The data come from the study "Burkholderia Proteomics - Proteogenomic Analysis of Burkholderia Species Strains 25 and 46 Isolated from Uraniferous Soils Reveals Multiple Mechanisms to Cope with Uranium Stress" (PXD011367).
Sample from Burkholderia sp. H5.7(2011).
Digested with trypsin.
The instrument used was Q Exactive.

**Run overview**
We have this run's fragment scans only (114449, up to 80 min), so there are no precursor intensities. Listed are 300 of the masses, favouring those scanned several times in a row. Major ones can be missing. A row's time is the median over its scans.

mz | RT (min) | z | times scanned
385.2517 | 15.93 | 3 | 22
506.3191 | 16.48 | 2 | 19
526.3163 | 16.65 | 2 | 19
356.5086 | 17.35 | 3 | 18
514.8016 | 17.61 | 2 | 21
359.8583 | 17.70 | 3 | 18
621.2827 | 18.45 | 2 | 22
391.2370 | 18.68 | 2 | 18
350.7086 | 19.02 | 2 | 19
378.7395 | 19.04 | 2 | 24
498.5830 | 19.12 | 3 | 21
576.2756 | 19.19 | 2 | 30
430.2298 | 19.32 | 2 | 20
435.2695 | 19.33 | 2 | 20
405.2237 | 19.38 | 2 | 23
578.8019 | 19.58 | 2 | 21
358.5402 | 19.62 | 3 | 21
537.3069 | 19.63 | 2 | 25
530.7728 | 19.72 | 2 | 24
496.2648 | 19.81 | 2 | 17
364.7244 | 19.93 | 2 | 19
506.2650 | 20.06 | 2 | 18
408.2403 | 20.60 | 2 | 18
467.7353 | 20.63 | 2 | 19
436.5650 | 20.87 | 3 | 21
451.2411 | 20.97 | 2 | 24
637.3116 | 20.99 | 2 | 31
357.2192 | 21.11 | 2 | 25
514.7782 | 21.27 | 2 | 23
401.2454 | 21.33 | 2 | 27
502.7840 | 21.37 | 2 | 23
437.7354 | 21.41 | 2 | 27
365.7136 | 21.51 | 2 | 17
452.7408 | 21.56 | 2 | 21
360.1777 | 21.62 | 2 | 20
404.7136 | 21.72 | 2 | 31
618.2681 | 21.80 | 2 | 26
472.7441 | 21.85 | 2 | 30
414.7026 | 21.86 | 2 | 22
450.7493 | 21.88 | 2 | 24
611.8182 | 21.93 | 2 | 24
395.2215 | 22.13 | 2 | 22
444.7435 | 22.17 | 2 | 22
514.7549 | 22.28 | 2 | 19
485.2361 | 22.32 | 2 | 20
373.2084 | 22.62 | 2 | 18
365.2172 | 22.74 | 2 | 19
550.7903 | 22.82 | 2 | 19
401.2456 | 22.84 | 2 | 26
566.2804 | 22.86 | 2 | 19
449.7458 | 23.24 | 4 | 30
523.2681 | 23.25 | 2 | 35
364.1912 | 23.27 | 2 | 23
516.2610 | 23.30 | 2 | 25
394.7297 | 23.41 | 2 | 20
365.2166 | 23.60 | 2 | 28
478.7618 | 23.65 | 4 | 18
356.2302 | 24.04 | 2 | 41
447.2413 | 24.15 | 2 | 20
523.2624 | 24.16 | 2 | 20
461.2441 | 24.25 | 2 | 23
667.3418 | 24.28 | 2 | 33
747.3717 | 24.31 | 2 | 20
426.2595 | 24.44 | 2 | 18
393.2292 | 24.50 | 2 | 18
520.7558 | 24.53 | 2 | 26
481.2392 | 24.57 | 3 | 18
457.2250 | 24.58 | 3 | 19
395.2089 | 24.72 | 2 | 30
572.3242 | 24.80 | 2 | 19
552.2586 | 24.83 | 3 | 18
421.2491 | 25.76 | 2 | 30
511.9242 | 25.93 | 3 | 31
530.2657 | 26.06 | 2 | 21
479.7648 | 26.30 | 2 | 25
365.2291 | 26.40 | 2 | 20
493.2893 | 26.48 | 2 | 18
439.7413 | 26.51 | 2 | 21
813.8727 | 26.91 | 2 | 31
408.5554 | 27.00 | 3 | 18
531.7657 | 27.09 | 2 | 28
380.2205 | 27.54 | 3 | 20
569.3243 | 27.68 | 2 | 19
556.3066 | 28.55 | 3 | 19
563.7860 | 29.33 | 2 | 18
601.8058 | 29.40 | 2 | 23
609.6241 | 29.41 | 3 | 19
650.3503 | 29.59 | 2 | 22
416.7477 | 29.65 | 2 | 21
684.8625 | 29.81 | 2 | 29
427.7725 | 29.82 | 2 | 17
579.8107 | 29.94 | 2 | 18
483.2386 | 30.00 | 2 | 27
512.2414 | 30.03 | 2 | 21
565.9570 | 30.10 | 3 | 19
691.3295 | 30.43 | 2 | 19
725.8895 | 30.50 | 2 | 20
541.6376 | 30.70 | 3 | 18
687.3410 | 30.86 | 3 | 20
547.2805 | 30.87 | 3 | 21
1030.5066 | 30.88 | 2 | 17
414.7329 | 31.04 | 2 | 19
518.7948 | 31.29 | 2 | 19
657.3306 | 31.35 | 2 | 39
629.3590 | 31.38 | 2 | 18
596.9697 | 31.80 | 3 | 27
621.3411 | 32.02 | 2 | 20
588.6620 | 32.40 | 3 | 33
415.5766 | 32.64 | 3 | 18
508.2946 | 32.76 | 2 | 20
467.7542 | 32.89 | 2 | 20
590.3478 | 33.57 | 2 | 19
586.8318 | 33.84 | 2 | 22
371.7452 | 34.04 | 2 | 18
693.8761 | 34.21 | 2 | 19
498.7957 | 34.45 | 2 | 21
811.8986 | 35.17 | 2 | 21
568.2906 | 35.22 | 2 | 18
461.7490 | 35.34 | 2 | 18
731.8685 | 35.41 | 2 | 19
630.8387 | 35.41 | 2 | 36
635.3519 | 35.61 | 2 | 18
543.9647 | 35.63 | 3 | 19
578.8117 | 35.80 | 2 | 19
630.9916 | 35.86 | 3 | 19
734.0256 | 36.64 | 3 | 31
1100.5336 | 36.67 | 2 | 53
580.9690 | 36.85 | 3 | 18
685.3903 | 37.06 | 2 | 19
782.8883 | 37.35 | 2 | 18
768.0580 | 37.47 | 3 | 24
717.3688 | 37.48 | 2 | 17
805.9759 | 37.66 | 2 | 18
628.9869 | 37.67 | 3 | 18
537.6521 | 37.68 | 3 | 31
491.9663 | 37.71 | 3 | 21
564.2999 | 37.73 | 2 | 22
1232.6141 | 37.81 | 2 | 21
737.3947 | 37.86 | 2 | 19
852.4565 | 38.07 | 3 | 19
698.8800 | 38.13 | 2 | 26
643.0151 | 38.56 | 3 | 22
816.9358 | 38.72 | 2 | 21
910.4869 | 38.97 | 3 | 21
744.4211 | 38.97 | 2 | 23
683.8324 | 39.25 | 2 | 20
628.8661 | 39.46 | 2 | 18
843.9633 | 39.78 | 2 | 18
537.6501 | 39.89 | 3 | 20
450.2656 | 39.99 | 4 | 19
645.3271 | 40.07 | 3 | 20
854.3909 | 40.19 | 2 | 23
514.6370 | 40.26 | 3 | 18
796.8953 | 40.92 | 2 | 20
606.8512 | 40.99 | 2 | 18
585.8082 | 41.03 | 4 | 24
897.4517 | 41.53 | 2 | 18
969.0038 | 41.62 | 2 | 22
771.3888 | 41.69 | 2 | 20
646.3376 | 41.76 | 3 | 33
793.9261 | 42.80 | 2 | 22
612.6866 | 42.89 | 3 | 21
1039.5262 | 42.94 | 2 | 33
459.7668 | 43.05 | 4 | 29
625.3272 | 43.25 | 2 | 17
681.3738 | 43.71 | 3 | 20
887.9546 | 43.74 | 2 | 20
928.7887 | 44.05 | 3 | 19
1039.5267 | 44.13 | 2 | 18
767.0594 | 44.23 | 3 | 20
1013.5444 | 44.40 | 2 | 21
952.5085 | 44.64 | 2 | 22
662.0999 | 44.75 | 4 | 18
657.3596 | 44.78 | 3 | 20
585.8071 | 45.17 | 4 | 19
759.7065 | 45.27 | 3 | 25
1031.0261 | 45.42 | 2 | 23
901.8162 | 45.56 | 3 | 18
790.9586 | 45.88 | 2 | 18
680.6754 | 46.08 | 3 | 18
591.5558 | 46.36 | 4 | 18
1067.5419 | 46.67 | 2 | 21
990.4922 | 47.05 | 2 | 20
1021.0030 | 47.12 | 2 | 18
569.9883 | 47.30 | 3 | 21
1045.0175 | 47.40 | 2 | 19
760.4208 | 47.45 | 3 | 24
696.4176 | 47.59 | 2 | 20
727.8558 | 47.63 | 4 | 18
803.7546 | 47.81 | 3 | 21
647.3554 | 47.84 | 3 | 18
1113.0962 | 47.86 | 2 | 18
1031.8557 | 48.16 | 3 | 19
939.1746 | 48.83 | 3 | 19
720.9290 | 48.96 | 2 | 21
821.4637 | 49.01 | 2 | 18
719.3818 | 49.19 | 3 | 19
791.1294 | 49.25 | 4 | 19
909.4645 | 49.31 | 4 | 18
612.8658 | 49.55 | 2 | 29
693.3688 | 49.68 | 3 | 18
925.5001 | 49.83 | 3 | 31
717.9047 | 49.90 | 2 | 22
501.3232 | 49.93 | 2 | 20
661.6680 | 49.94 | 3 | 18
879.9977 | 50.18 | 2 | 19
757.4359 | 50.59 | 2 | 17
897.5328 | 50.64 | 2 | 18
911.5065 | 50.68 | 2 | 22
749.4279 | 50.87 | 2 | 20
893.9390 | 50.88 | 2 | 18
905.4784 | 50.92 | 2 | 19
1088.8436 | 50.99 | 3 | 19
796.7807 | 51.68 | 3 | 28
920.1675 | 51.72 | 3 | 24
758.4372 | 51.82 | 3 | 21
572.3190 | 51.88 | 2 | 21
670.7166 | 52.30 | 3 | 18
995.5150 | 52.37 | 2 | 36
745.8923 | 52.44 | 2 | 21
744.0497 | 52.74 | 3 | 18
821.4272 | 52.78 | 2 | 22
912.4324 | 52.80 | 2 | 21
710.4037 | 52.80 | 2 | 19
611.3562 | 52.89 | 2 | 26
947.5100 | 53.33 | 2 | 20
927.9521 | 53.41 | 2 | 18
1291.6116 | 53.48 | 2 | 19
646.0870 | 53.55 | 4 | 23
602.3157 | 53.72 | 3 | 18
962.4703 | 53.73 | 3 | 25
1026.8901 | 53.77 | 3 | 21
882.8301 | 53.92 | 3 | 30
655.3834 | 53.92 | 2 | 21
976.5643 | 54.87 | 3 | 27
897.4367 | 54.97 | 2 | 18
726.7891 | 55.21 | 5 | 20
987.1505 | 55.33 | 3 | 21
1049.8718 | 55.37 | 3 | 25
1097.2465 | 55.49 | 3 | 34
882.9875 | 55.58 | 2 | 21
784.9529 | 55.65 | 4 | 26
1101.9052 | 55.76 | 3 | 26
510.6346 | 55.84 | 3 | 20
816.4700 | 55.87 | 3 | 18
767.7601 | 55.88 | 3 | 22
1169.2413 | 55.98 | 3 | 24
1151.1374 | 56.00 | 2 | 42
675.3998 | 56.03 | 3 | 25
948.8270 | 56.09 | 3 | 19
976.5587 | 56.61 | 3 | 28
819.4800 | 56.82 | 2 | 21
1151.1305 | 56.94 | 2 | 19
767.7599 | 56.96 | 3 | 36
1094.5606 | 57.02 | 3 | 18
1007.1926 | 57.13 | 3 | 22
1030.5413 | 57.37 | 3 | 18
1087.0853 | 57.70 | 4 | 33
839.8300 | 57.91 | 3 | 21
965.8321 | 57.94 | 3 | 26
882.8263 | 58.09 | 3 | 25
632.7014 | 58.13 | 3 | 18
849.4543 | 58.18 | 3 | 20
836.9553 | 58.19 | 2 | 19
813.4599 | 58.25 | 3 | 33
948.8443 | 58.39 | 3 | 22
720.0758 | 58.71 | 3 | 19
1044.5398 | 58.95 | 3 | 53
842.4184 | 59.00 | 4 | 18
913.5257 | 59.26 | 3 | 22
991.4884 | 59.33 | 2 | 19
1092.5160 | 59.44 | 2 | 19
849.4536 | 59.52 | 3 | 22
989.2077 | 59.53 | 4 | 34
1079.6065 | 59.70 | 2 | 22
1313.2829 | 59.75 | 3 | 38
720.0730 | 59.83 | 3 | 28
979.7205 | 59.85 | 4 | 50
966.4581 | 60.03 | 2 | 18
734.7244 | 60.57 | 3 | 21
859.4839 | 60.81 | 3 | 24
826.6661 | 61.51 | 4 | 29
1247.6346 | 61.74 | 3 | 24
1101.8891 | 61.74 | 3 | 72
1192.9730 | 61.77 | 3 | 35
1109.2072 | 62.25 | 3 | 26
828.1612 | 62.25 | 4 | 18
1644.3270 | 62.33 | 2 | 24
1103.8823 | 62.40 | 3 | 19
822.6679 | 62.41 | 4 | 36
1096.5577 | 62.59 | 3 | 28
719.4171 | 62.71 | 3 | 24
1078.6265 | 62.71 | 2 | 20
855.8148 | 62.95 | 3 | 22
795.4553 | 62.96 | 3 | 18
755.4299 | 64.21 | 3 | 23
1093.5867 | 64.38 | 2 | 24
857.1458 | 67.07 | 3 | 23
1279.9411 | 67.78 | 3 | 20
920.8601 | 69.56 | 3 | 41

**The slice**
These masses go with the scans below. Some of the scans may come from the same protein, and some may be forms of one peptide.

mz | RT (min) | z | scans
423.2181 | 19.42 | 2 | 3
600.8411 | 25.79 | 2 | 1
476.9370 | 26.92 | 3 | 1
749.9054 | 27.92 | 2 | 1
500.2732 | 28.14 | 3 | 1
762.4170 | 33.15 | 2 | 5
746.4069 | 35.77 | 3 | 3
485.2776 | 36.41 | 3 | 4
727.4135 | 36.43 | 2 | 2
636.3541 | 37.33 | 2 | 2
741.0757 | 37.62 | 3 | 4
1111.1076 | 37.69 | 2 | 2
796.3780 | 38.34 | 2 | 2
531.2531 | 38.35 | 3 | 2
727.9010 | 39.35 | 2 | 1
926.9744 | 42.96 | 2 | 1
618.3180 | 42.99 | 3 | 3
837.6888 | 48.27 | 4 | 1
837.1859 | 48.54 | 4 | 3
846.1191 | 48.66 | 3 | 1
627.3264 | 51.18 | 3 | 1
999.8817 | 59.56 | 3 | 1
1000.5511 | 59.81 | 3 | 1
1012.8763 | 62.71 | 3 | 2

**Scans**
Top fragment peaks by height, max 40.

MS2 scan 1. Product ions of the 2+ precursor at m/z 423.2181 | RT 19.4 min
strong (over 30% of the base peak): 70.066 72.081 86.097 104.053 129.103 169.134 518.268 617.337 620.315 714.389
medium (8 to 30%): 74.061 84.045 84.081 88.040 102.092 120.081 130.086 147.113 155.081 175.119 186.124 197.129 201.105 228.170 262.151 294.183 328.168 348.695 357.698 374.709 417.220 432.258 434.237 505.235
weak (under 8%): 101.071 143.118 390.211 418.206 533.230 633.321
Call: MPVTGNAR (prob. 99%)
Identified fragments:
- 175.119: y1
- 417.220: y4
- 518.268: y5
- 617.337: y6
- 714.389: y7
- 357.698: y7++
- 328.168: b3
- 348.695: y7-H2O++
- 201.105: a2
- 169.134: int(PV-CO)
- 197.129: int(PV)
- 70.066: imm P
- 72.081: imm V
- 74.061: imm T
- 104.053: imm M

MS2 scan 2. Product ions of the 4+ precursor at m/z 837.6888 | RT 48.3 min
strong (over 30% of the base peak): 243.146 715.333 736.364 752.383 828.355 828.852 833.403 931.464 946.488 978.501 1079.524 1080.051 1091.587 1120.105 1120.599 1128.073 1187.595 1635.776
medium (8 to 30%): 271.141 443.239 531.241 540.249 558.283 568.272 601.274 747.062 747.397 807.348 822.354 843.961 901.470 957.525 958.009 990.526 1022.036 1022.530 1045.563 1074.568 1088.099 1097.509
Call: NKPAPQNLDIPPYM[+15.9949]FTSATSLVIGKDEKGEA (prob. 60%)
Identified fragments:
- 833.403: y8
- 946.488: y9
- 1045.563: y10
- 243.146: b2
- 978.501: b9
- 1091.587: b10
- 1074.568: b10-NH3
- 568.272: int(PQNLD)

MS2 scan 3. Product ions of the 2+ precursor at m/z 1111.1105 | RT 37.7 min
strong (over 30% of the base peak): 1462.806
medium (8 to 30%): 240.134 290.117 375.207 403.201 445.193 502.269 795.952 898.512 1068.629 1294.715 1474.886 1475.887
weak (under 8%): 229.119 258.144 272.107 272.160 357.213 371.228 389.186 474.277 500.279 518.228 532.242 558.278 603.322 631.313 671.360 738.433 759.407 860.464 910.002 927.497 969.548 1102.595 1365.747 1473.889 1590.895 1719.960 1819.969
Call: MSAIVEKPAPEVAPSNLGVVGR (prob. 90%)
Identified fragments:
- 898.512: y9
- 969.548: y10
- 1294.715: y13
- 1365.747: y14
- 1462.806: y15
- 1590.895: y16
- 795.952: y16++
- 910.002: y18++
- 290.117: b3
- 403.201: b4
- 502.269: b5
- 631.313: b6
- 759.407: b7
- 927.497: b9
- 272.107: b3-H2O
- 375.207: a4
- 474.277: a5
- 603.322: a6
- 1102.595: p-NH3++
- 229.119: int(VE)
- 240.134: int(EK-H2O)
- 258.144: int(EK)
- 272.160: int(SAI)
- 357.213: int(VEK)
- 371.228: int(SAIV)

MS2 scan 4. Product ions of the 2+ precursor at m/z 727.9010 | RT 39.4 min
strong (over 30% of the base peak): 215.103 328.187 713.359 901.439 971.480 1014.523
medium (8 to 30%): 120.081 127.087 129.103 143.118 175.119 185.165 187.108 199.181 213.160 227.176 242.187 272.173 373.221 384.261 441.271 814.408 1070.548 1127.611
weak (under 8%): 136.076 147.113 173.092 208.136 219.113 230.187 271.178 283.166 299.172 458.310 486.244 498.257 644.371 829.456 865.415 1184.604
Call: DVLIISTPQDTPR (prob. 99%)
Identified fragments:
- 175.119: y1
- 272.173: y2
- 373.221: y3
- 713.359: y6
- 814.408: y7
- 901.439: y8
- 1014.523: y9
- 1127.611: y10
- 215.103: b2
- 328.187: b3
- 441.271: b4
- 187.108: a2
- 185.165: int(VL-CO)
- 199.181: int(LI-CO)
- 213.160: int(VL)
- 227.176: int(LI)

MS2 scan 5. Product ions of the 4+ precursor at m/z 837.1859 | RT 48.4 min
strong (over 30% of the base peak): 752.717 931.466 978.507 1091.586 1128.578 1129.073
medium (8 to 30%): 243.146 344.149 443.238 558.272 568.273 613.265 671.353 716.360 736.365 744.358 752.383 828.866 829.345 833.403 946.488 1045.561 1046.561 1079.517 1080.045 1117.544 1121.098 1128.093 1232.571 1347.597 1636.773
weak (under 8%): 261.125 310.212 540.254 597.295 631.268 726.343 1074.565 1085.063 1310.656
Call: NKPAPQNLDIPPYMFTSATTLVIGKDEKGEA (prob. 60%)
Identified fragments:
- 833.403: y8
- 946.488: y9
- 1045.561: y10
- 752.383: y21+++
- 243.146: b2
- 978.507: b9
- 1091.586: b10
- 631.268: y6-NH3
- 1074.565: b10-NH3
- 716.360: b13-NH3++
- 568.273: int(PQNLD)

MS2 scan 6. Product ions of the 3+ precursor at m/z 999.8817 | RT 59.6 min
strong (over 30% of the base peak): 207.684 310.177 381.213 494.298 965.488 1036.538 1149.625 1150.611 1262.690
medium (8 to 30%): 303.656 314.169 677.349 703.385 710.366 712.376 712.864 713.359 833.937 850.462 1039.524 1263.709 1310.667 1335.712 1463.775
Call: ALKPGAGGELQLTDAIEALLADEQVLAYK (prob. 90%)
Identified fragments:
- 310.177: y2
- 381.213: y3
- 494.298: y4
- 850.462: y7
- 965.488: y8
- 1036.538: y9
- 1149.625: y10
- 1262.690: y11
- 1463.775: y28++
- 1335.712: b27-H2O++
- 314.169: int(AIE)

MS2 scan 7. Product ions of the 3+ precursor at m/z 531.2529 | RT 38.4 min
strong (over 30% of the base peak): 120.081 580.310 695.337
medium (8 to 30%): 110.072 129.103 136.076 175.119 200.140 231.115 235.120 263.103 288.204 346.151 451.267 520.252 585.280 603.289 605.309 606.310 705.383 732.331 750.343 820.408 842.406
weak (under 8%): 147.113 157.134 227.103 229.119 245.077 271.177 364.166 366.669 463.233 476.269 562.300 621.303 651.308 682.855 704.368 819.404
Call: HPEVGTEFDEYLR (prob. 99%)
Identified fragments:
- 175.119: y1
- 288.204: y2
- 451.267: y3
- 580.310: y4
- 695.337: y5
- 842.406: y6
- 235.120: b2
- 364.166: b3
- 463.233: b4
- 520.252: b5
- 621.303: b6
- 750.343: b7
- 271.177: y2-NH3
- 562.300: y4-H2O
- 346.151: b3-H2O
- 603.289: b6-H2O
- 732.331: b7-H2O
- 366.669: b7-H2O++
- 227.103: int(PE)
- 229.119: int(EV)
- 245.077: int(DE)
- 263.103: int(FD)
- 110.072: imm H
- 120.081: imm F
- 136.076: imm Y

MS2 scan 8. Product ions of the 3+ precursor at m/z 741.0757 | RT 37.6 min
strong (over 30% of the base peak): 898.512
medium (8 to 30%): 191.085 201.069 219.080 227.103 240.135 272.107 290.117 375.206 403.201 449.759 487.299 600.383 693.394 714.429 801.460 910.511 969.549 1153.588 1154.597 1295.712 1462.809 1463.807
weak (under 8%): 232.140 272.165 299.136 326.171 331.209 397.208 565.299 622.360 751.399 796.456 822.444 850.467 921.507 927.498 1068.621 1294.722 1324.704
The same neutral mass as scan 3, in a different charge state and at about the same time. Recurring here: scan 3's b3, b4, b9, y9, y10, y13 and y15.
Call: MSAIVEKPAPEVAPSNLGVVGR (prob. 99%)
Identified fragments:
- 232.140: y2
- 331.209: y3
- 487.299: y5
- 600.383: y6
- 714.429: y7
- 801.460: y8
- 898.512: y9
- 449.759: y9++
- 969.549: y10
- 1068.621: y11
- 1294.722: y13
- 1462.809: y15
- 219.080: b2
- 290.117: b3
- 403.201: b4
- 927.498: b9
- 1153.588: b11
- 201.069: b2-H2O
- 272.107: b3-H2O
- 191.085: a2
- 375.206: a4
- 227.103: int(PE)
- 299.136: int(PSN)
- 326.171: int(PEV)
- 397.208: int(APEV)
- 565.299: int(PAPEVA)
- 1154.597: b11 iso1
- 1463.807: y15 iso1

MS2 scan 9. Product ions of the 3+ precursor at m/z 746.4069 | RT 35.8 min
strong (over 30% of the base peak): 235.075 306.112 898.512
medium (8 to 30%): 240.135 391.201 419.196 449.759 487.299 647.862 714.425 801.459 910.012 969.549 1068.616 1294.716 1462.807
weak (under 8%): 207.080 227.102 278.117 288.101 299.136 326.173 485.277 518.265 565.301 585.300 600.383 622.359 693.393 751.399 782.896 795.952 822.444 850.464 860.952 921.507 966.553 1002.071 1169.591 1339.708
Compared with scan 3, this peptide measures about 15.99 Da heavier. The peaks in common include that scan's y9, y10, y13, y15, y16++ and y18++. Moved by the same mass: that scan's b3 to 306.112, b4 to 419.196, b5 to 518.265.
Call: M[+15.9949]SAIVEKPAPEVAPSNLGVVGR (prob. 99%)
Identified fragments:
- 487.299: y5
- 600.383: y6
- 714.425: y7
- 801.459: y8
- 898.512: y9
- 449.759: y9++
- 969.549: y10
- 485.277: y10++
- 1068.616: y11
- 1294.716: y13
- 647.862: y13++
- 1462.807: y15
- 795.952: y16++
- 910.012: y18++
- 966.553: y19++
- 1002.071: y20++
- 235.075: b2
- 306.112: b3
- 419.196: b4
- 518.265: b5
- 1169.591: b11
- 585.300: b11++
- 288.101: b3-H2O
- 207.080: a2
- 278.117: a3
- 391.201: a4
- 227.102: int(PE)
- 299.136: int(PSN)
- 326.173: int(PEV)
- 565.301: int(PAPEVA)

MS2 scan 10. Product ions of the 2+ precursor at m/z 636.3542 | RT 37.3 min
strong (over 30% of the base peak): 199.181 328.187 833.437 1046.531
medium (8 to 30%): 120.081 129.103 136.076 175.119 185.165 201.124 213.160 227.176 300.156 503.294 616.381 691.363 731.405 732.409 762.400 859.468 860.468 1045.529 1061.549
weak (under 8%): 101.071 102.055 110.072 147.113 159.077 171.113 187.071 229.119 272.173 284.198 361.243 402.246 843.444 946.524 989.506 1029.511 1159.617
Call: LIGEQDLTNIR (prob. 99%)
Identified fragments:
- 175.119: y1
- 402.246: y3
- 503.294: y4
- 616.381: y5
- 731.405: y6
- 859.468: y7
- 1045.529: y9
- 227.176: b2
- 284.198: b3
- 199.181: a2
- 300.156: int(IGE)
- 101.071: imm Q
- 102.055: imm E

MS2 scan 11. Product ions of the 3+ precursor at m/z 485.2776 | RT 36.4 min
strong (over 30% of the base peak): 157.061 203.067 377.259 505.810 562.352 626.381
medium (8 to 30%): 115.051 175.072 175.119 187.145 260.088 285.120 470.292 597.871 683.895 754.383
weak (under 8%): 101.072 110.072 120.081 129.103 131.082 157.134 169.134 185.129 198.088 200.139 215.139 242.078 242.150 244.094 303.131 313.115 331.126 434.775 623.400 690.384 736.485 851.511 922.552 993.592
Call: SDGALAADIRPLVR (prob. 99%)
Identified fragments:
- 175.119: y1
- 377.259: y6++
- 434.775: y7++
- 470.292: y8++
- 505.810: y9++
- 562.352: y10++
- 597.871: y11++
- 626.381: y12++
- 683.895: y13++
- 203.067: b2
- 260.088: b3
- 331.126: b4
- 623.400: y5-NH3
- 736.485: y6-NH3
- 851.511: y7-NH3
- 922.552: y8-NH3
- 993.592: y9-NH3
- 242.078: b3-H2O
- 313.115: b4-H2O
- 175.072: a2
- 303.131: a4
- 157.134: int(AL-CO)
- 185.129: int(AL)
- 242.150: int(GAL)
- 244.094: int(DGA)

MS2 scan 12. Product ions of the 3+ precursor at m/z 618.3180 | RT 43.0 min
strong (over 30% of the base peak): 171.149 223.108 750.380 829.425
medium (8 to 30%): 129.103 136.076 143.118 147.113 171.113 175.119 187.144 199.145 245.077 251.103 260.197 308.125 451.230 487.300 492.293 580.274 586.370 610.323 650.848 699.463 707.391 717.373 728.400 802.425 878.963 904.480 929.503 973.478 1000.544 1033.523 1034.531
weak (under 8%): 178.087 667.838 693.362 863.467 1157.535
Call: SYGIVDGKEWEESIIK (prob. 90%)
Identified fragments:
- 147.113: y1
- 260.197: y2
- 187.144: y3++
- 904.480: y7
- 1033.523: y8
- 251.103: b2
- 308.125: b3
- 129.103: y1-H2O
- 223.108: a2
- 136.076: imm Y
- 1034.531: y8 iso1

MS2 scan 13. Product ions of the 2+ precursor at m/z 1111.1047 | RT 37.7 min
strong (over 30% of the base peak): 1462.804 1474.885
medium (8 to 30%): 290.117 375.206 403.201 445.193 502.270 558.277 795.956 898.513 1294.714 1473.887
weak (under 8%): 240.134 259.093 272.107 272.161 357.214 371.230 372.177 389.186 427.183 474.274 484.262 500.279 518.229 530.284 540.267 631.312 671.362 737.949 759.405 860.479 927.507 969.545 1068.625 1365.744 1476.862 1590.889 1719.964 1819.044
The same neutral mass as scan 8, at another charge and at about the same time. Shared peaks include scan 8's b3, b4, b9, y9, y10, y11, y13 and y15.
Call: MSAIVEKPAPEVAPSNLGVVGR (prob. 90%)
Identified fragments:
- 898.513: y9
- 969.545: y10
- 1068.625: y11
- 1294.714: y13
- 1365.744: y14
- 1462.804: y15
- 1590.889: y16
- 795.956: y16++
- 1719.964: y17
- 860.479: y17++
- 290.117: b3
- 403.201: b4
- 502.270: b5
- 631.312: b6
- 759.405: b7
- 927.507: b9
- 272.107: b3-H2O
- 484.262: b5-H2O
- 375.206: a4
- 474.274: a5
- 272.161: int(SAI)
- 357.214: int(VEK)
- 371.230: int(SAIV)

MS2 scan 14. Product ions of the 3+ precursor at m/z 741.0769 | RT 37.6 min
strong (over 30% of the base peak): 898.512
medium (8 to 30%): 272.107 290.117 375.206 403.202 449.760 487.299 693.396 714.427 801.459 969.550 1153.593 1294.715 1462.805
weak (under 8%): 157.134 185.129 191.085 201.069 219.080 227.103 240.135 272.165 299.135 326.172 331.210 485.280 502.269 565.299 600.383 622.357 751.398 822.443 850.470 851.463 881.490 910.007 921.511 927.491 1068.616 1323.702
The same neutral mass as scan 3, at another charge and at about the same time. The peaks in common include scan 3's b4, b5, b9, y9, y10, y13, y15 and y18++.
Call: MSAIVEKPAPEVAPSNLGVVGR (prob. 99%)
Identified fragments:
- 331.210: y3
- 487.299: y5
- 600.383: y6
- 714.427: y7
- 801.459: y8
- 898.512: y9
- 449.760: y9++
- 969.550: y10
- 485.280: y10++
- 1068.616: y11
- 1294.715: y13
- 1462.805: y15
- 910.007: y18++
- 219.080: b2
- 290.117: b3
- 403.202: b4
- 502.269: b5
- 927.491: b9
- 1153.593: b11
- 1323.702: b13
- 881.490: y9-NH3
- 851.463: y17-H2O++
- 201.069: b2-H2O
- 272.107: b3-H2O
- 191.085: a2
- 375.206: a4
- 157.134: int(AI-CO)
- 185.129: int(AI)
- 227.103: int(PE)
- 299.135: int(PSN)
- 326.172: int(PEV)
- 565.299: int(PAPEVA)

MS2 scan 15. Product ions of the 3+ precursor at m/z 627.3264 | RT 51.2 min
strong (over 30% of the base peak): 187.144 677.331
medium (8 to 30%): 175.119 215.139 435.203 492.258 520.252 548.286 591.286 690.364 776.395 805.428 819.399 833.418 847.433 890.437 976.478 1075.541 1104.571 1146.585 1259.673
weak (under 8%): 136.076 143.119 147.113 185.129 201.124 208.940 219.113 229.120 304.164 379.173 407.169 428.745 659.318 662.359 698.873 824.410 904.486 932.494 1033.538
Call: TIGPDHLAVEAVELMER (prob. 99%)
Identified fragments:
- 175.119: y1
- 304.164: y2
- 435.203: y3
- 548.286: y4
- 677.331: y5
- 776.395: y6
- 847.433: y7
- 976.478: y8
- 1075.541: y9
- 1146.585: y10
- 1259.673: y11
- 698.873: y12++
- 833.418: y15++
- 215.139: b2
- 805.428: b8
- 904.486: b9
- 1033.538: b10
- 1104.571: b11
- 659.318: y5-H2O
- 690.364: y12-NH3++
- 824.410: y15-H2O++
- 187.144: a2
- 185.129: int(LA)
- 201.124: int(VE-CO)
- 229.120: int(VE)
- 407.169: int(GPDH)

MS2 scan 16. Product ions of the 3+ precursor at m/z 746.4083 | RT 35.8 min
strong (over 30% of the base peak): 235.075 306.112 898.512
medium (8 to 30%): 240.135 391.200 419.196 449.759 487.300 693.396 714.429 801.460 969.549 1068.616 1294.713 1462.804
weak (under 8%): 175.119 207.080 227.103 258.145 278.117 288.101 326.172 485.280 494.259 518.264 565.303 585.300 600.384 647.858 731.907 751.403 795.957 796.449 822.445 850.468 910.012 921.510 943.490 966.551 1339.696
Same precursor as scan 9 and at about the same time. Recurring here: that scan's y10++, y11, y13, y13++, y15, y16++, y18++ and y19++.
Call: M[+15.9949]SAIVEKPAPEVAPSNLGVVGR (prob. 99%)
Identified fragments:
- 175.119: y1
- 487.300: y5
- 600.384: y6
- 714.429: y7
- 801.460: y8
- 898.512: y9
- 449.759: y9++
- 969.549: y10
- 485.280: y10++
- 1068.616: y11
- 1294.713: y13
- 647.858: y13++
- 1462.804: y15
- 731.907: y15++
- 795.957: y16++
- 910.012: y18++
- 966.551: y19++
- 235.075: b2
- 306.112: b3
- 419.196: b4
- 518.264: b5
- 943.490: b9
- 585.300: b11++
- 1339.696: b13
- 288.101: b3-H2O
- 207.080: a2
- 278.117: a3
- 391.200: a4
- 227.103: int(PE)
- 240.135: int(EK-H2O)
- 258.145: int(EK)
- 326.172: int(PEV)
- 494.259: int(PAPEV)
- 565.303: int(PAPEVA)

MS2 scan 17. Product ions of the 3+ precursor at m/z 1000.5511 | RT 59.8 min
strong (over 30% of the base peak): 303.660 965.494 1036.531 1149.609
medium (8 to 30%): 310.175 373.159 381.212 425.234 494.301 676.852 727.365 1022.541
Call: ALKPGAGGELQLTDAIEALLADEQVLAYK selected as M+2 (prob. 55%)
Identified fragments:
- 310.175: y2
- 381.212: y3
- 494.301: y4
- 965.494: y8
- 1036.531: y9
- 1149.609: y10

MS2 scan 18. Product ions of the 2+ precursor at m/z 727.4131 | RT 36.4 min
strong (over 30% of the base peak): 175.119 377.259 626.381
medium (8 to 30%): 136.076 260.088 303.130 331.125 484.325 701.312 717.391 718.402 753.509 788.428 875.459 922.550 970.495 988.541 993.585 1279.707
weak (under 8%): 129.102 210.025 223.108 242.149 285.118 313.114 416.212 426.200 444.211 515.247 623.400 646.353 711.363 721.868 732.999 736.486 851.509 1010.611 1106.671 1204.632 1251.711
The same neutral mass as scan 11, in a different charge state and at about the same time. Recurring here: that scan's b3, b4, y1 and y12++.
Call: SDGALAADIRPLVR (prob. 99%)
Identified fragments:
- 175.119: y1
- 484.325: y4
- 753.509: y6
- 1010.611: y9
- 626.381: y12++
- 260.088: b3
- 331.125: b4
- 444.211: b5
- 515.247: b6
- 701.312: b8
- 970.495: b10
- 1279.707: b13
- 623.400: y5-NH3
- 736.486: y6-NH3
- 851.509: y7-NH3
- 922.550: y8-NH3
- 993.585: y9-NH3
- 1106.671: y10-NH3
- 313.114: b4-H2O
- 426.200: b5-H2O
- 303.130: a4
- 416.212: a5
- 1251.711: a13
- 718.402: p-H2O++
- 242.149: int(GAL)

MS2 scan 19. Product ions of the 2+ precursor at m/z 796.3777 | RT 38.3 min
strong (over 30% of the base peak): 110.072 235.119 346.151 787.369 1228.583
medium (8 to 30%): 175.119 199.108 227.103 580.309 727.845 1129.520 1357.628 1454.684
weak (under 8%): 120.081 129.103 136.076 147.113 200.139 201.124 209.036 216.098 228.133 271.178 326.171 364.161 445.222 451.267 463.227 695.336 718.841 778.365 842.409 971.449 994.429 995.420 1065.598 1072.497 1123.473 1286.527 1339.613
The same neutral mass as scan 7, at another charge and at about the same time. Shared peaks include that scan's b2, b3, b4, y1, y3, y4, y5 and y6.
Call: HPEVGTEFDEYLR (prob. 99%)
Identified fragments:
- 175.119: y1
- 451.267: y3
- 580.309: y4
- 695.336: y5
- 842.409: y6
- 971.449: y7
- 1072.497: y8
- 1129.520: y9
- 1228.583: y10
- 1357.628: y11
- 1454.684: y12
- 727.845: y12++
- 235.119: b2
- 364.161: b3
- 463.227: b4
- 271.178: y2-NH3
- 1339.613: y11-H2O
- 718.841: y12-H2O++
- 346.151: b3-H2O
- 445.222: b4-H2O
- 994.429: b9-H2O
- 1123.473: b10-H2O
- 1286.527: b11-H2O
- 787.369: p-H2O++
- 199.108: int(PE-CO)
- 227.103: int(PE)
- 326.171: int(PEV)
- 110.072: imm H
- 120.081: imm F
- 136.076: imm Y

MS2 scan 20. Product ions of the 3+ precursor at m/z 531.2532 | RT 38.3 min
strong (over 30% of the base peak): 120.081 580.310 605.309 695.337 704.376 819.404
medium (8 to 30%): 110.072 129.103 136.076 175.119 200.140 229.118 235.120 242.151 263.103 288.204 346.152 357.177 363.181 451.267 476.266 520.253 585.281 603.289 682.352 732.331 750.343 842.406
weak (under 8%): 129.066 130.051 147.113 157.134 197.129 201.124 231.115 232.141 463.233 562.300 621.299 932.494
The same precursor as scan 7 and at about the same time. Shared peaks include that scan's b6, b7, y1, y2, y3, y4, y5 and y6.
Call: HPEVGTEFDEYLR (prob. 99%)
Identified fragments:
- 175.119: y1
- 288.204: y2
- 451.267: y3
- 580.310: y4
- 695.337: y5
- 842.406: y6
- 235.120: b2
- 463.233: b4
- 520.253: b5
- 621.299: b6
- 750.343: b7
- 562.300: y4-H2O
- 346.152: b3-H2O
- 603.289: b6-H2O
- 732.331: b7-H2O
- 201.124: int(EV-CO)
- 229.118: int(EV)
- 263.103: int(FD)
- 110.072: imm H
- 120.081: imm F
- 136.076: imm Y

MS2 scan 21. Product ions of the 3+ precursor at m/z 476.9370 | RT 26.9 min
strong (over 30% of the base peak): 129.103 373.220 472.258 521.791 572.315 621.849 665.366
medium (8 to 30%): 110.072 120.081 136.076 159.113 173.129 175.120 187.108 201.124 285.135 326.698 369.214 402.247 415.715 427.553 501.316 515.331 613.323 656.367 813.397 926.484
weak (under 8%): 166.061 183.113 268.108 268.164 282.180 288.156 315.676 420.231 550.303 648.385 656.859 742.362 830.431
Call: VSVTVIAEQNGRR (prob. 99%)
Identified fragments:
- 175.120: y1
- 315.676: y5++
- 830.431: y7
- 415.715: y7++
- 472.258: y8++
- 521.791: y9++
- 572.315: y10++
- 621.849: y11++
- 665.366: y12++
- 187.108: b2
- 613.323: y5-NH3
- 742.362: y6-NH3
- 813.397: y7-NH3
- 926.484: y8-NH3
- 656.367: y12-H2O++
- 656.859: y12-NH3++
- 268.164: b3-H2O
- 369.214: b4-H2O
- 159.113: a2
- 173.129: int(VT-CO)
- 183.113: int(VT-H2O)
- 201.124: int(VT)
- 288.156: int(SVT)

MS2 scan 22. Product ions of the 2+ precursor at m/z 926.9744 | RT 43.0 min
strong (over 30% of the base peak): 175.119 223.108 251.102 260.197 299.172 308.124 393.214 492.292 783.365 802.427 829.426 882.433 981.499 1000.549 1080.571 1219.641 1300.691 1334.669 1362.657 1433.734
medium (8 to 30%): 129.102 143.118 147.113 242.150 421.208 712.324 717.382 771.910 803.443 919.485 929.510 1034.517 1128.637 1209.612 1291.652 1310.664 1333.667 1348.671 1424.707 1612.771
Same neutral mass as scan 12, at another charge and at about the same time. Recurring here: scan 12's b2, b3, y1 and y2.
Call: SYGIVDGKEWEESIIK (prob. 90%)
Identified fragments:
- 147.113: y1
- 260.197: y2
- 1333.667: y11
- 251.102: b2
- 308.124: b3
- 421.208: b4
- 129.102: y1-H2O
- 223.108: a2
- 393.214: a4
Probably co-isolated: IQGMNTEVVVATGYTDR, charge 2, m/z 927.47; its peaks: y1 175.119, b2 242.150, b3 299.172, y6 712.324, y7 783.365, y8 882.433, y9 981.499, y10 1080.571, y11 1209.612, y12 1310.664, y13 1424.707, y15 1612.771

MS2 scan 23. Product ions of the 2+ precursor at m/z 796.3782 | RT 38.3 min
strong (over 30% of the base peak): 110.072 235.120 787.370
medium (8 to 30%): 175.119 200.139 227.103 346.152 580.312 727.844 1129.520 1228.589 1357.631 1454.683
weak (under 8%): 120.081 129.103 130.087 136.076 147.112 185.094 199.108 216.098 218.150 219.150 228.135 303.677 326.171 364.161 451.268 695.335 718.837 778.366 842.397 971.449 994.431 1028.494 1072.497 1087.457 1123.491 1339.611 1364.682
The same precursor as scan 19 and at about the same time. Recurring here: scan 19's y5, y7, y8, y9, y10, y11, y12 and y12++.
Call: HPEVGTEFDEYLR (prob. 99%)
Identified fragments:
- 175.119: y1
- 451.268: y3
- 580.312: y4
- 695.335: y5
- 971.449: y7
- 1072.497: y8
- 1129.520: y9
- 1228.589: y10
- 1357.631: y11
- 1454.683: y12
- 727.844: y12++
- 235.120: b2
- 364.161: b3
- 1339.611: y11-H2O
- 718.837: y12-H2O++
- 346.152: b3-H2O
- 994.431: b9-H2O
- 787.370: p-H2O++
- 199.108: int(PE-CO)
- 227.103: int(PE)
- 326.171: int(PEV)
- 110.072: imm H
- 120.081: imm F
- 136.076: imm Y

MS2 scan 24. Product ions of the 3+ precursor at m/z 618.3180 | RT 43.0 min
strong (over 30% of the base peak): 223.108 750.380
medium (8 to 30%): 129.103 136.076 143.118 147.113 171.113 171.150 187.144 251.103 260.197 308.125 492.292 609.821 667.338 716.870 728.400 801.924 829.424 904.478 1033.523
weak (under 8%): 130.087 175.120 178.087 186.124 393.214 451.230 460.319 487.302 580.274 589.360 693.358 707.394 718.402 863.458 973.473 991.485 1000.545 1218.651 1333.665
Same precursor as scan 12 and at about the same time. The peaks in common include scan 12's b2, b3, y1, y2, y3++, y7 and y8.
Call: SYGIVDGKEWEESIIK (prob. 99%)
Identified fragments:
- 147.113: y1
- 260.197: y2
- 187.144: y3++
- 589.360: y5
- 718.402: y6
- 904.478: y7
- 1033.523: y8
- 609.821: y10++
- 1333.665: y11
- 667.338: y11++
- 716.870: y12++
- 801.924: y14++
- 251.103: b2
- 308.125: b3
- 129.103: y1-H2O
- 130.087: y1-NH3
- 223.108: a2
- 143.118: int(GI-CO)
- 171.113: int(GI)
- 186.124: int(GK)
- 136.076: imm Y

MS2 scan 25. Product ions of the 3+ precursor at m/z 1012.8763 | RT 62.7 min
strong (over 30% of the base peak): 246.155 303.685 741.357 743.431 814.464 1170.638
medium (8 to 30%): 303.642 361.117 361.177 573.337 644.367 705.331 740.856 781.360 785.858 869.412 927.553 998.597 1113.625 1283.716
Call: EAC[+57.0215]PLNLAPTASTTAALALGDALAVAVLDAR (prob. 90%)
Identified fragments:
- 246.155: y2
- 361.177: y3
- 573.337: y5
- 644.367: y6
- 743.431: y7
- 814.464: y8
- 927.553: y9
- 998.597: y10
- 1113.625: y11
- 1170.638: y12
- 1283.716: y13
- 361.117: b3
- 869.412: b8
- 781.360: b7-NH3

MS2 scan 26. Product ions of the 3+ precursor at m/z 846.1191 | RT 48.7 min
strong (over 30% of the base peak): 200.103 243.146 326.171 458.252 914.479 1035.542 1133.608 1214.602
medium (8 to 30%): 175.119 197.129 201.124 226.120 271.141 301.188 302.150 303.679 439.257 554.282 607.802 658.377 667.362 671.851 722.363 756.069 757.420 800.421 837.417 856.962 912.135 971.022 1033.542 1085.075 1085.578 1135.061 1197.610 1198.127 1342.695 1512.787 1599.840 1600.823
Call: AAGAPVEVDISGLKPGE[+57.0215]MVTVPWR (prob. 10%); else AAGAPVEVDISGLKPGEM[+57.0215]VTVPWR (prob. 10%); else AAGAPVEVD[+57.0215]ISGLKPGEMVTVPWR (prob. 10%)
Same sequence; the site is what is uncertain.
Identified fragments (top candidate):
- 175.119: y1
- 458.252: y3
- 971.022: y17++
- 1035.542: y18++
- 1085.075: y19++
- 1133.608: y20++
- 200.103: b3
- 271.141: b4
- 243.146: a4
- 226.120: int(GAP)
- 326.171: int(PVE)
- 1085.578: y19++ iso1

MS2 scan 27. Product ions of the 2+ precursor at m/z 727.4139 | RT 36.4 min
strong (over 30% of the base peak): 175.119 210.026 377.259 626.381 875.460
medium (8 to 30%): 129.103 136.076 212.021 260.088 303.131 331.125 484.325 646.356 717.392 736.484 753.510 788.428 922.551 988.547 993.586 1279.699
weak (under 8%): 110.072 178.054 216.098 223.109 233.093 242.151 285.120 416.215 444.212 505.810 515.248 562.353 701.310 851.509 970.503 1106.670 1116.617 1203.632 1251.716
The same precursor as scan 18 and at about the same time. Shared peaks include scan 18's b6, b8, b10, b13, y1, y4, y6 and y12++.
Call: SDGALAADIRPLVR (prob. 99%)
Identified fragments:
- 175.119: y1
- 484.325: y4
- 753.510: y6
- 505.810: y9++
- 562.353: y10++
- 626.381: y12++
- 260.088: b3
- 331.125: b4
- 444.212: b5
- 515.248: b6
- 701.310: b8
- 970.503: b10
- 1279.699: b13
- 736.484: y6-NH3
- 851.509: y7-NH3
- 922.551: y8-NH3
- 993.586: y9-NH3
- 1106.670: y10-NH3
- 303.131: a4
- 416.215: a5
- 1251.716: a13
- 242.151: int(GAL)

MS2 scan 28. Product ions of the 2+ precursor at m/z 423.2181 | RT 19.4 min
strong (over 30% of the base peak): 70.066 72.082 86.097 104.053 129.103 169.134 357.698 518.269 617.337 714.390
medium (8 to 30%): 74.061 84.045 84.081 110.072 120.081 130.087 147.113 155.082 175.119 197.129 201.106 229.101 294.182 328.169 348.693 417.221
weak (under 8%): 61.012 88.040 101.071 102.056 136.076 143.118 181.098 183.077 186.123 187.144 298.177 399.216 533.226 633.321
The same precursor as scan 1 and at about the same time. Shared peaks include scan 1's b3, y1, y4, y5, y6, y7 and y7++.
Call: MPVTGNAR (prob. 99%)
Identified fragments:
- 175.119: y1
- 417.221: y4
- 518.269: y5
- 617.337: y6
- 714.390: y7
- 357.698: y7++
- 229.101: b2
- 328.169: b3
- 348.693: y7-H2O++
- 201.106: a2
- 169.134: int(PV-CO)
- 197.129: int(PV)
- 298.177: int(PVT)
- 70.066: imm P
- 72.082: imm V
- 74.061: imm T
- 104.053: imm M

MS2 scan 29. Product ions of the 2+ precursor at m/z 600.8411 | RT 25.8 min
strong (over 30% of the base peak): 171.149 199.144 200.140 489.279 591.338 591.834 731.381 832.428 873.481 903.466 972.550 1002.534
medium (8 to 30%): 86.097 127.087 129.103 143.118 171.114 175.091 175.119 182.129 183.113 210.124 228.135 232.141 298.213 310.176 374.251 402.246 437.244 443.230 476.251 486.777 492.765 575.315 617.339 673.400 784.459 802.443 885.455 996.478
Call: VVVATNQSGIGR (prob. 99%)
Identified fragments:
- 175.119: y1
- 232.141: y2
- 402.246: y4
- 489.279: y5
- 617.339: y6
- 731.381: y7
- 832.428: y8
- 903.466: y9
- 1002.534: y10
- 199.144: b2
- 298.213: b3
- 885.455: y9-H2O
- 443.230: y9-H2O++
- 492.765: y10-H2O++
- 171.149: a2
- 591.834: p-H2O++
- 143.118: int(VA-CO)
- 171.114: int(VA)
- 228.135: int(GIG)
- 86.097: imm L/I

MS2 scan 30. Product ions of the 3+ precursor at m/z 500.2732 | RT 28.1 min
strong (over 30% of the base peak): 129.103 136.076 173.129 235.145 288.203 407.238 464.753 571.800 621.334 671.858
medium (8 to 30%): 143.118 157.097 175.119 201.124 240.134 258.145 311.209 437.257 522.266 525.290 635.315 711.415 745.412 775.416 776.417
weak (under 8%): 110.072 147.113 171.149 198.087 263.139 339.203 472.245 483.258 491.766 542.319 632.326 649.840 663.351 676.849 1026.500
Call: GVTVVDDGTLPNRR (prob. 99%)
Identified fragments:
- 175.119: y1
- 542.319: y4
- 407.238: y7++
- 464.753: y8++
- 522.266: y9++
- 571.800: y10++
- 621.334: y11++
- 671.858: y12++
- 157.097: b2
- 258.145: b3
- 525.290: y4-NH3
- 1026.500: y9-NH3
- 663.351: y12-NH3++
- 240.134: b3-H2O
- 339.203: b4-H2O
- 129.103: a2
- 173.129: int(VT-CO)
- 201.124: int(VT)

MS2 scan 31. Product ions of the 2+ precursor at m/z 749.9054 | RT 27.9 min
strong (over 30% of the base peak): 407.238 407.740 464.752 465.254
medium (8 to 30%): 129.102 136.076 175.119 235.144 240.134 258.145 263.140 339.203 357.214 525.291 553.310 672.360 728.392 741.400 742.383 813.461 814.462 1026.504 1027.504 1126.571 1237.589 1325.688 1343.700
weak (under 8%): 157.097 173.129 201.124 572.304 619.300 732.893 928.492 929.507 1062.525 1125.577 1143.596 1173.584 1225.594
Same neutral mass as scan 30, in a different charge state and at about the same time. Recurring here: scan 30's b2, b3, y1, y7++ and y8++.
Call: GVTVVDDGTLPNRR (prob. 90%)
Identified fragments:
- 175.119: y1
- 407.238: y7++
- 928.492: y8
- 464.752: y8++
- 157.097: b2
- 258.145: b3
- 357.214: b4
- 525.291: y4-NH3
- 1026.504: y9-NH3
- 1325.688: y12-NH3
- 240.134: b3-H2O
- 339.203: b4-H2O
- 129.102: a2
- 173.129: int(VT-CO)
- 201.124: int(VT)

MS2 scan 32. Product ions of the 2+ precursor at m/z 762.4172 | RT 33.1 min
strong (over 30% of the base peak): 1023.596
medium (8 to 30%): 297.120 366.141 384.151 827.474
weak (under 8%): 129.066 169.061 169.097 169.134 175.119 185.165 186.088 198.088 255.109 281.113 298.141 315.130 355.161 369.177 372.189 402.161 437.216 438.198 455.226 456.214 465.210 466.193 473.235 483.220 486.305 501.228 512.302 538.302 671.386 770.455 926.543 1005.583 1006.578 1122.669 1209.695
Call: EGQSVPVGVGQPTLR (prob. 99%)
Identified fragments:
- 175.119: y1
- 486.305: y4
- 671.386: y6
- 770.455: y7
- 827.474: y8
- 926.543: y9
- 1023.596: y10
- 512.302: y10++
- 1122.669: y11
- 1209.695: y12
- 315.130: b3
- 402.161: b4
- 501.228: b5
- 1005.583: y10-H2O
- 1006.578: y10-NH3
- 169.061: b2-H2O
- 297.120: b3-H2O
- 384.151: b4-H2O
- 483.220: b5-H2O
- 473.235: a5
- 186.088: int(GQ)
- 372.189: int(GQSV)
- 538.302: int(PVGVGQ)

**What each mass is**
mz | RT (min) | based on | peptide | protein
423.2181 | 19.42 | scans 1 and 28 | MPVTGNAR | Modulator of DNA gyrase family protein (A0AA89CJ87)
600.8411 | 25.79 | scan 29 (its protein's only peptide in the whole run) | VVVATNQSGIGR | D,D-heptose 1,7-bisphosphate phosphatase (A0AAQ0FGI0) (rests on one peptide)
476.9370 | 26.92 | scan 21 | VSVTVIAEQNGRR | Modulator of DNA gyrase family protein (A0AA89CJ87)
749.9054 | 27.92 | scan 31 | GVTVVDDGTLPNRR | Modulator of DNA gyrase family protein (A0AA89CJ87)
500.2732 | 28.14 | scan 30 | GVTVVDDGTLPNRR | Modulator of DNA gyrase family protein (A0AA89CJ87)
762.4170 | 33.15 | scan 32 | EGQSVPVGVGQPTLR | Modulator of DNA gyrase family protein (A0AA89CJ87)
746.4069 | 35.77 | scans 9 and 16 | M[+15.9949]SAIVEKPAPEVAPSNLGVVGR | UTP--glucose-1-phosphate uridylyltransferase (A0AAU8UGX1)
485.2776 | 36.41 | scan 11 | SDGALAADIRPLVR | Modulator of DNA gyrase family protein (A0AA89CJ87)
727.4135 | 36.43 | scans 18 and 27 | SDGALAADIRPLVR | Modulator of DNA gyrase family protein (A0AA89CJ87)
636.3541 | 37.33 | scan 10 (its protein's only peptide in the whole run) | LIGEQDLTNIR | trmB (rests on one peptide)
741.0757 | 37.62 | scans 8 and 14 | MSAIVEKPAPEVAPSNLGVVGR | UTP--glucose-1-phosphate uridylyltransferase (A0AAU8UGX1)
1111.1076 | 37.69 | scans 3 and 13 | MSAIVEKPAPEVAPSNLGVVGR | UTP--glucose-1-phosphate uridylyltransferase (A0AAU8UGX1)
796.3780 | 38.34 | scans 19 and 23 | HPEVGTEFDEYLR | UTP--glucose-1-phosphate uridylyltransferase (A0AAU8UGX1)
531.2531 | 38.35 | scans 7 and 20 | HPEVGTEFDEYLR | UTP--glucose-1-phosphate uridylyltransferase (A0AAU8UGX1)
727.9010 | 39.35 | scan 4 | DVLIISTPQDTPR | Glucose-1-phosphate thymidylyltransferase (A0AAU8UBU2)
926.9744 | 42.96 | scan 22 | SYGIVDGKEWEESIIK | UTP--glucose-1-phosphate uridylyltransferase (A0AAU8UGX1)
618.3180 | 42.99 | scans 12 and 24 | SYGIVDGKEWEESIIK | UTP--glucose-1-phosphate uridylyltransferase (A0AAU8UGX1)
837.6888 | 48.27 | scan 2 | NKPAPQNLDIPPYM[+15.9949]FTSATSLVIGKDEKGEA (uncertain) | a variant or close relative of petA, if the peptide is right
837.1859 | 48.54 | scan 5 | NKPAPQNLDIPPYMFTSATTLVIGKDEKGEA (uncertain) | petA, if the peptide is right
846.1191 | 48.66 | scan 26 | AAGAPVEVDISGLKPGE[+57.0215]MVTVPWR (only a guess) | petA, if the peptide is right
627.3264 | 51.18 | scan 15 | TIGPDHLAVEAVELMER | Arabinose 5-phosphate isomerase KdsD (A0A2S8I6T4)
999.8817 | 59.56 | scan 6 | ALKPGAGGELQLTDAIEALLADEQVLAYK | UTP--glucose-1-phosphate uridylyltransferase (A0AAU8UGX1)
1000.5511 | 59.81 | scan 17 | ALKPGAGGELQLTDAIEALLADEQVLAYK selected as M+2 (uncertain) | UTP--glucose-1-phosphate uridylyltransferase (A0AAU8UGX1), if the peptide is right
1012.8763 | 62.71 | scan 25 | EAC[+57.0215]PLNLAPTASTTAALALGDALAVAVLDAR | Arabinose 5-phosphate isomerase KdsD (A0A2S8I6T4)

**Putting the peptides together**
- Scans 1, 11, 18, 21, 27, 28, 30, 31 and 32: 5 peptides of Modulator of DNA gyrase family protein (DM43_2557, A0AA89CJ87, Burkholderia cepacia). These scans cover residues 183-209, 300-313, 351-358 and 464-478 of its 488 residues.
- Scans 3, 6, 7, 8, 9, 12, 13, 14, 16, 19, 20, 22, 23 and 24: 4 peptides of UTP--glucose-1-phosphate uridylyltransferase (WK67_10450, A0AAU8UGX1, Burkholderia ubonensis). These scans cover residues 170-207, 220-248 and 273-285 of its 294 residues. Scan 17 may belong here too.
- Scans 15 and 25: 2 peptides of Arabinose 5-phosphate isomerase KdsD (C5615_33365, A0A2S8I6T4, Burkholderia cepacia). These scans cover residues 150-180 and 281-297 of its 327 residues.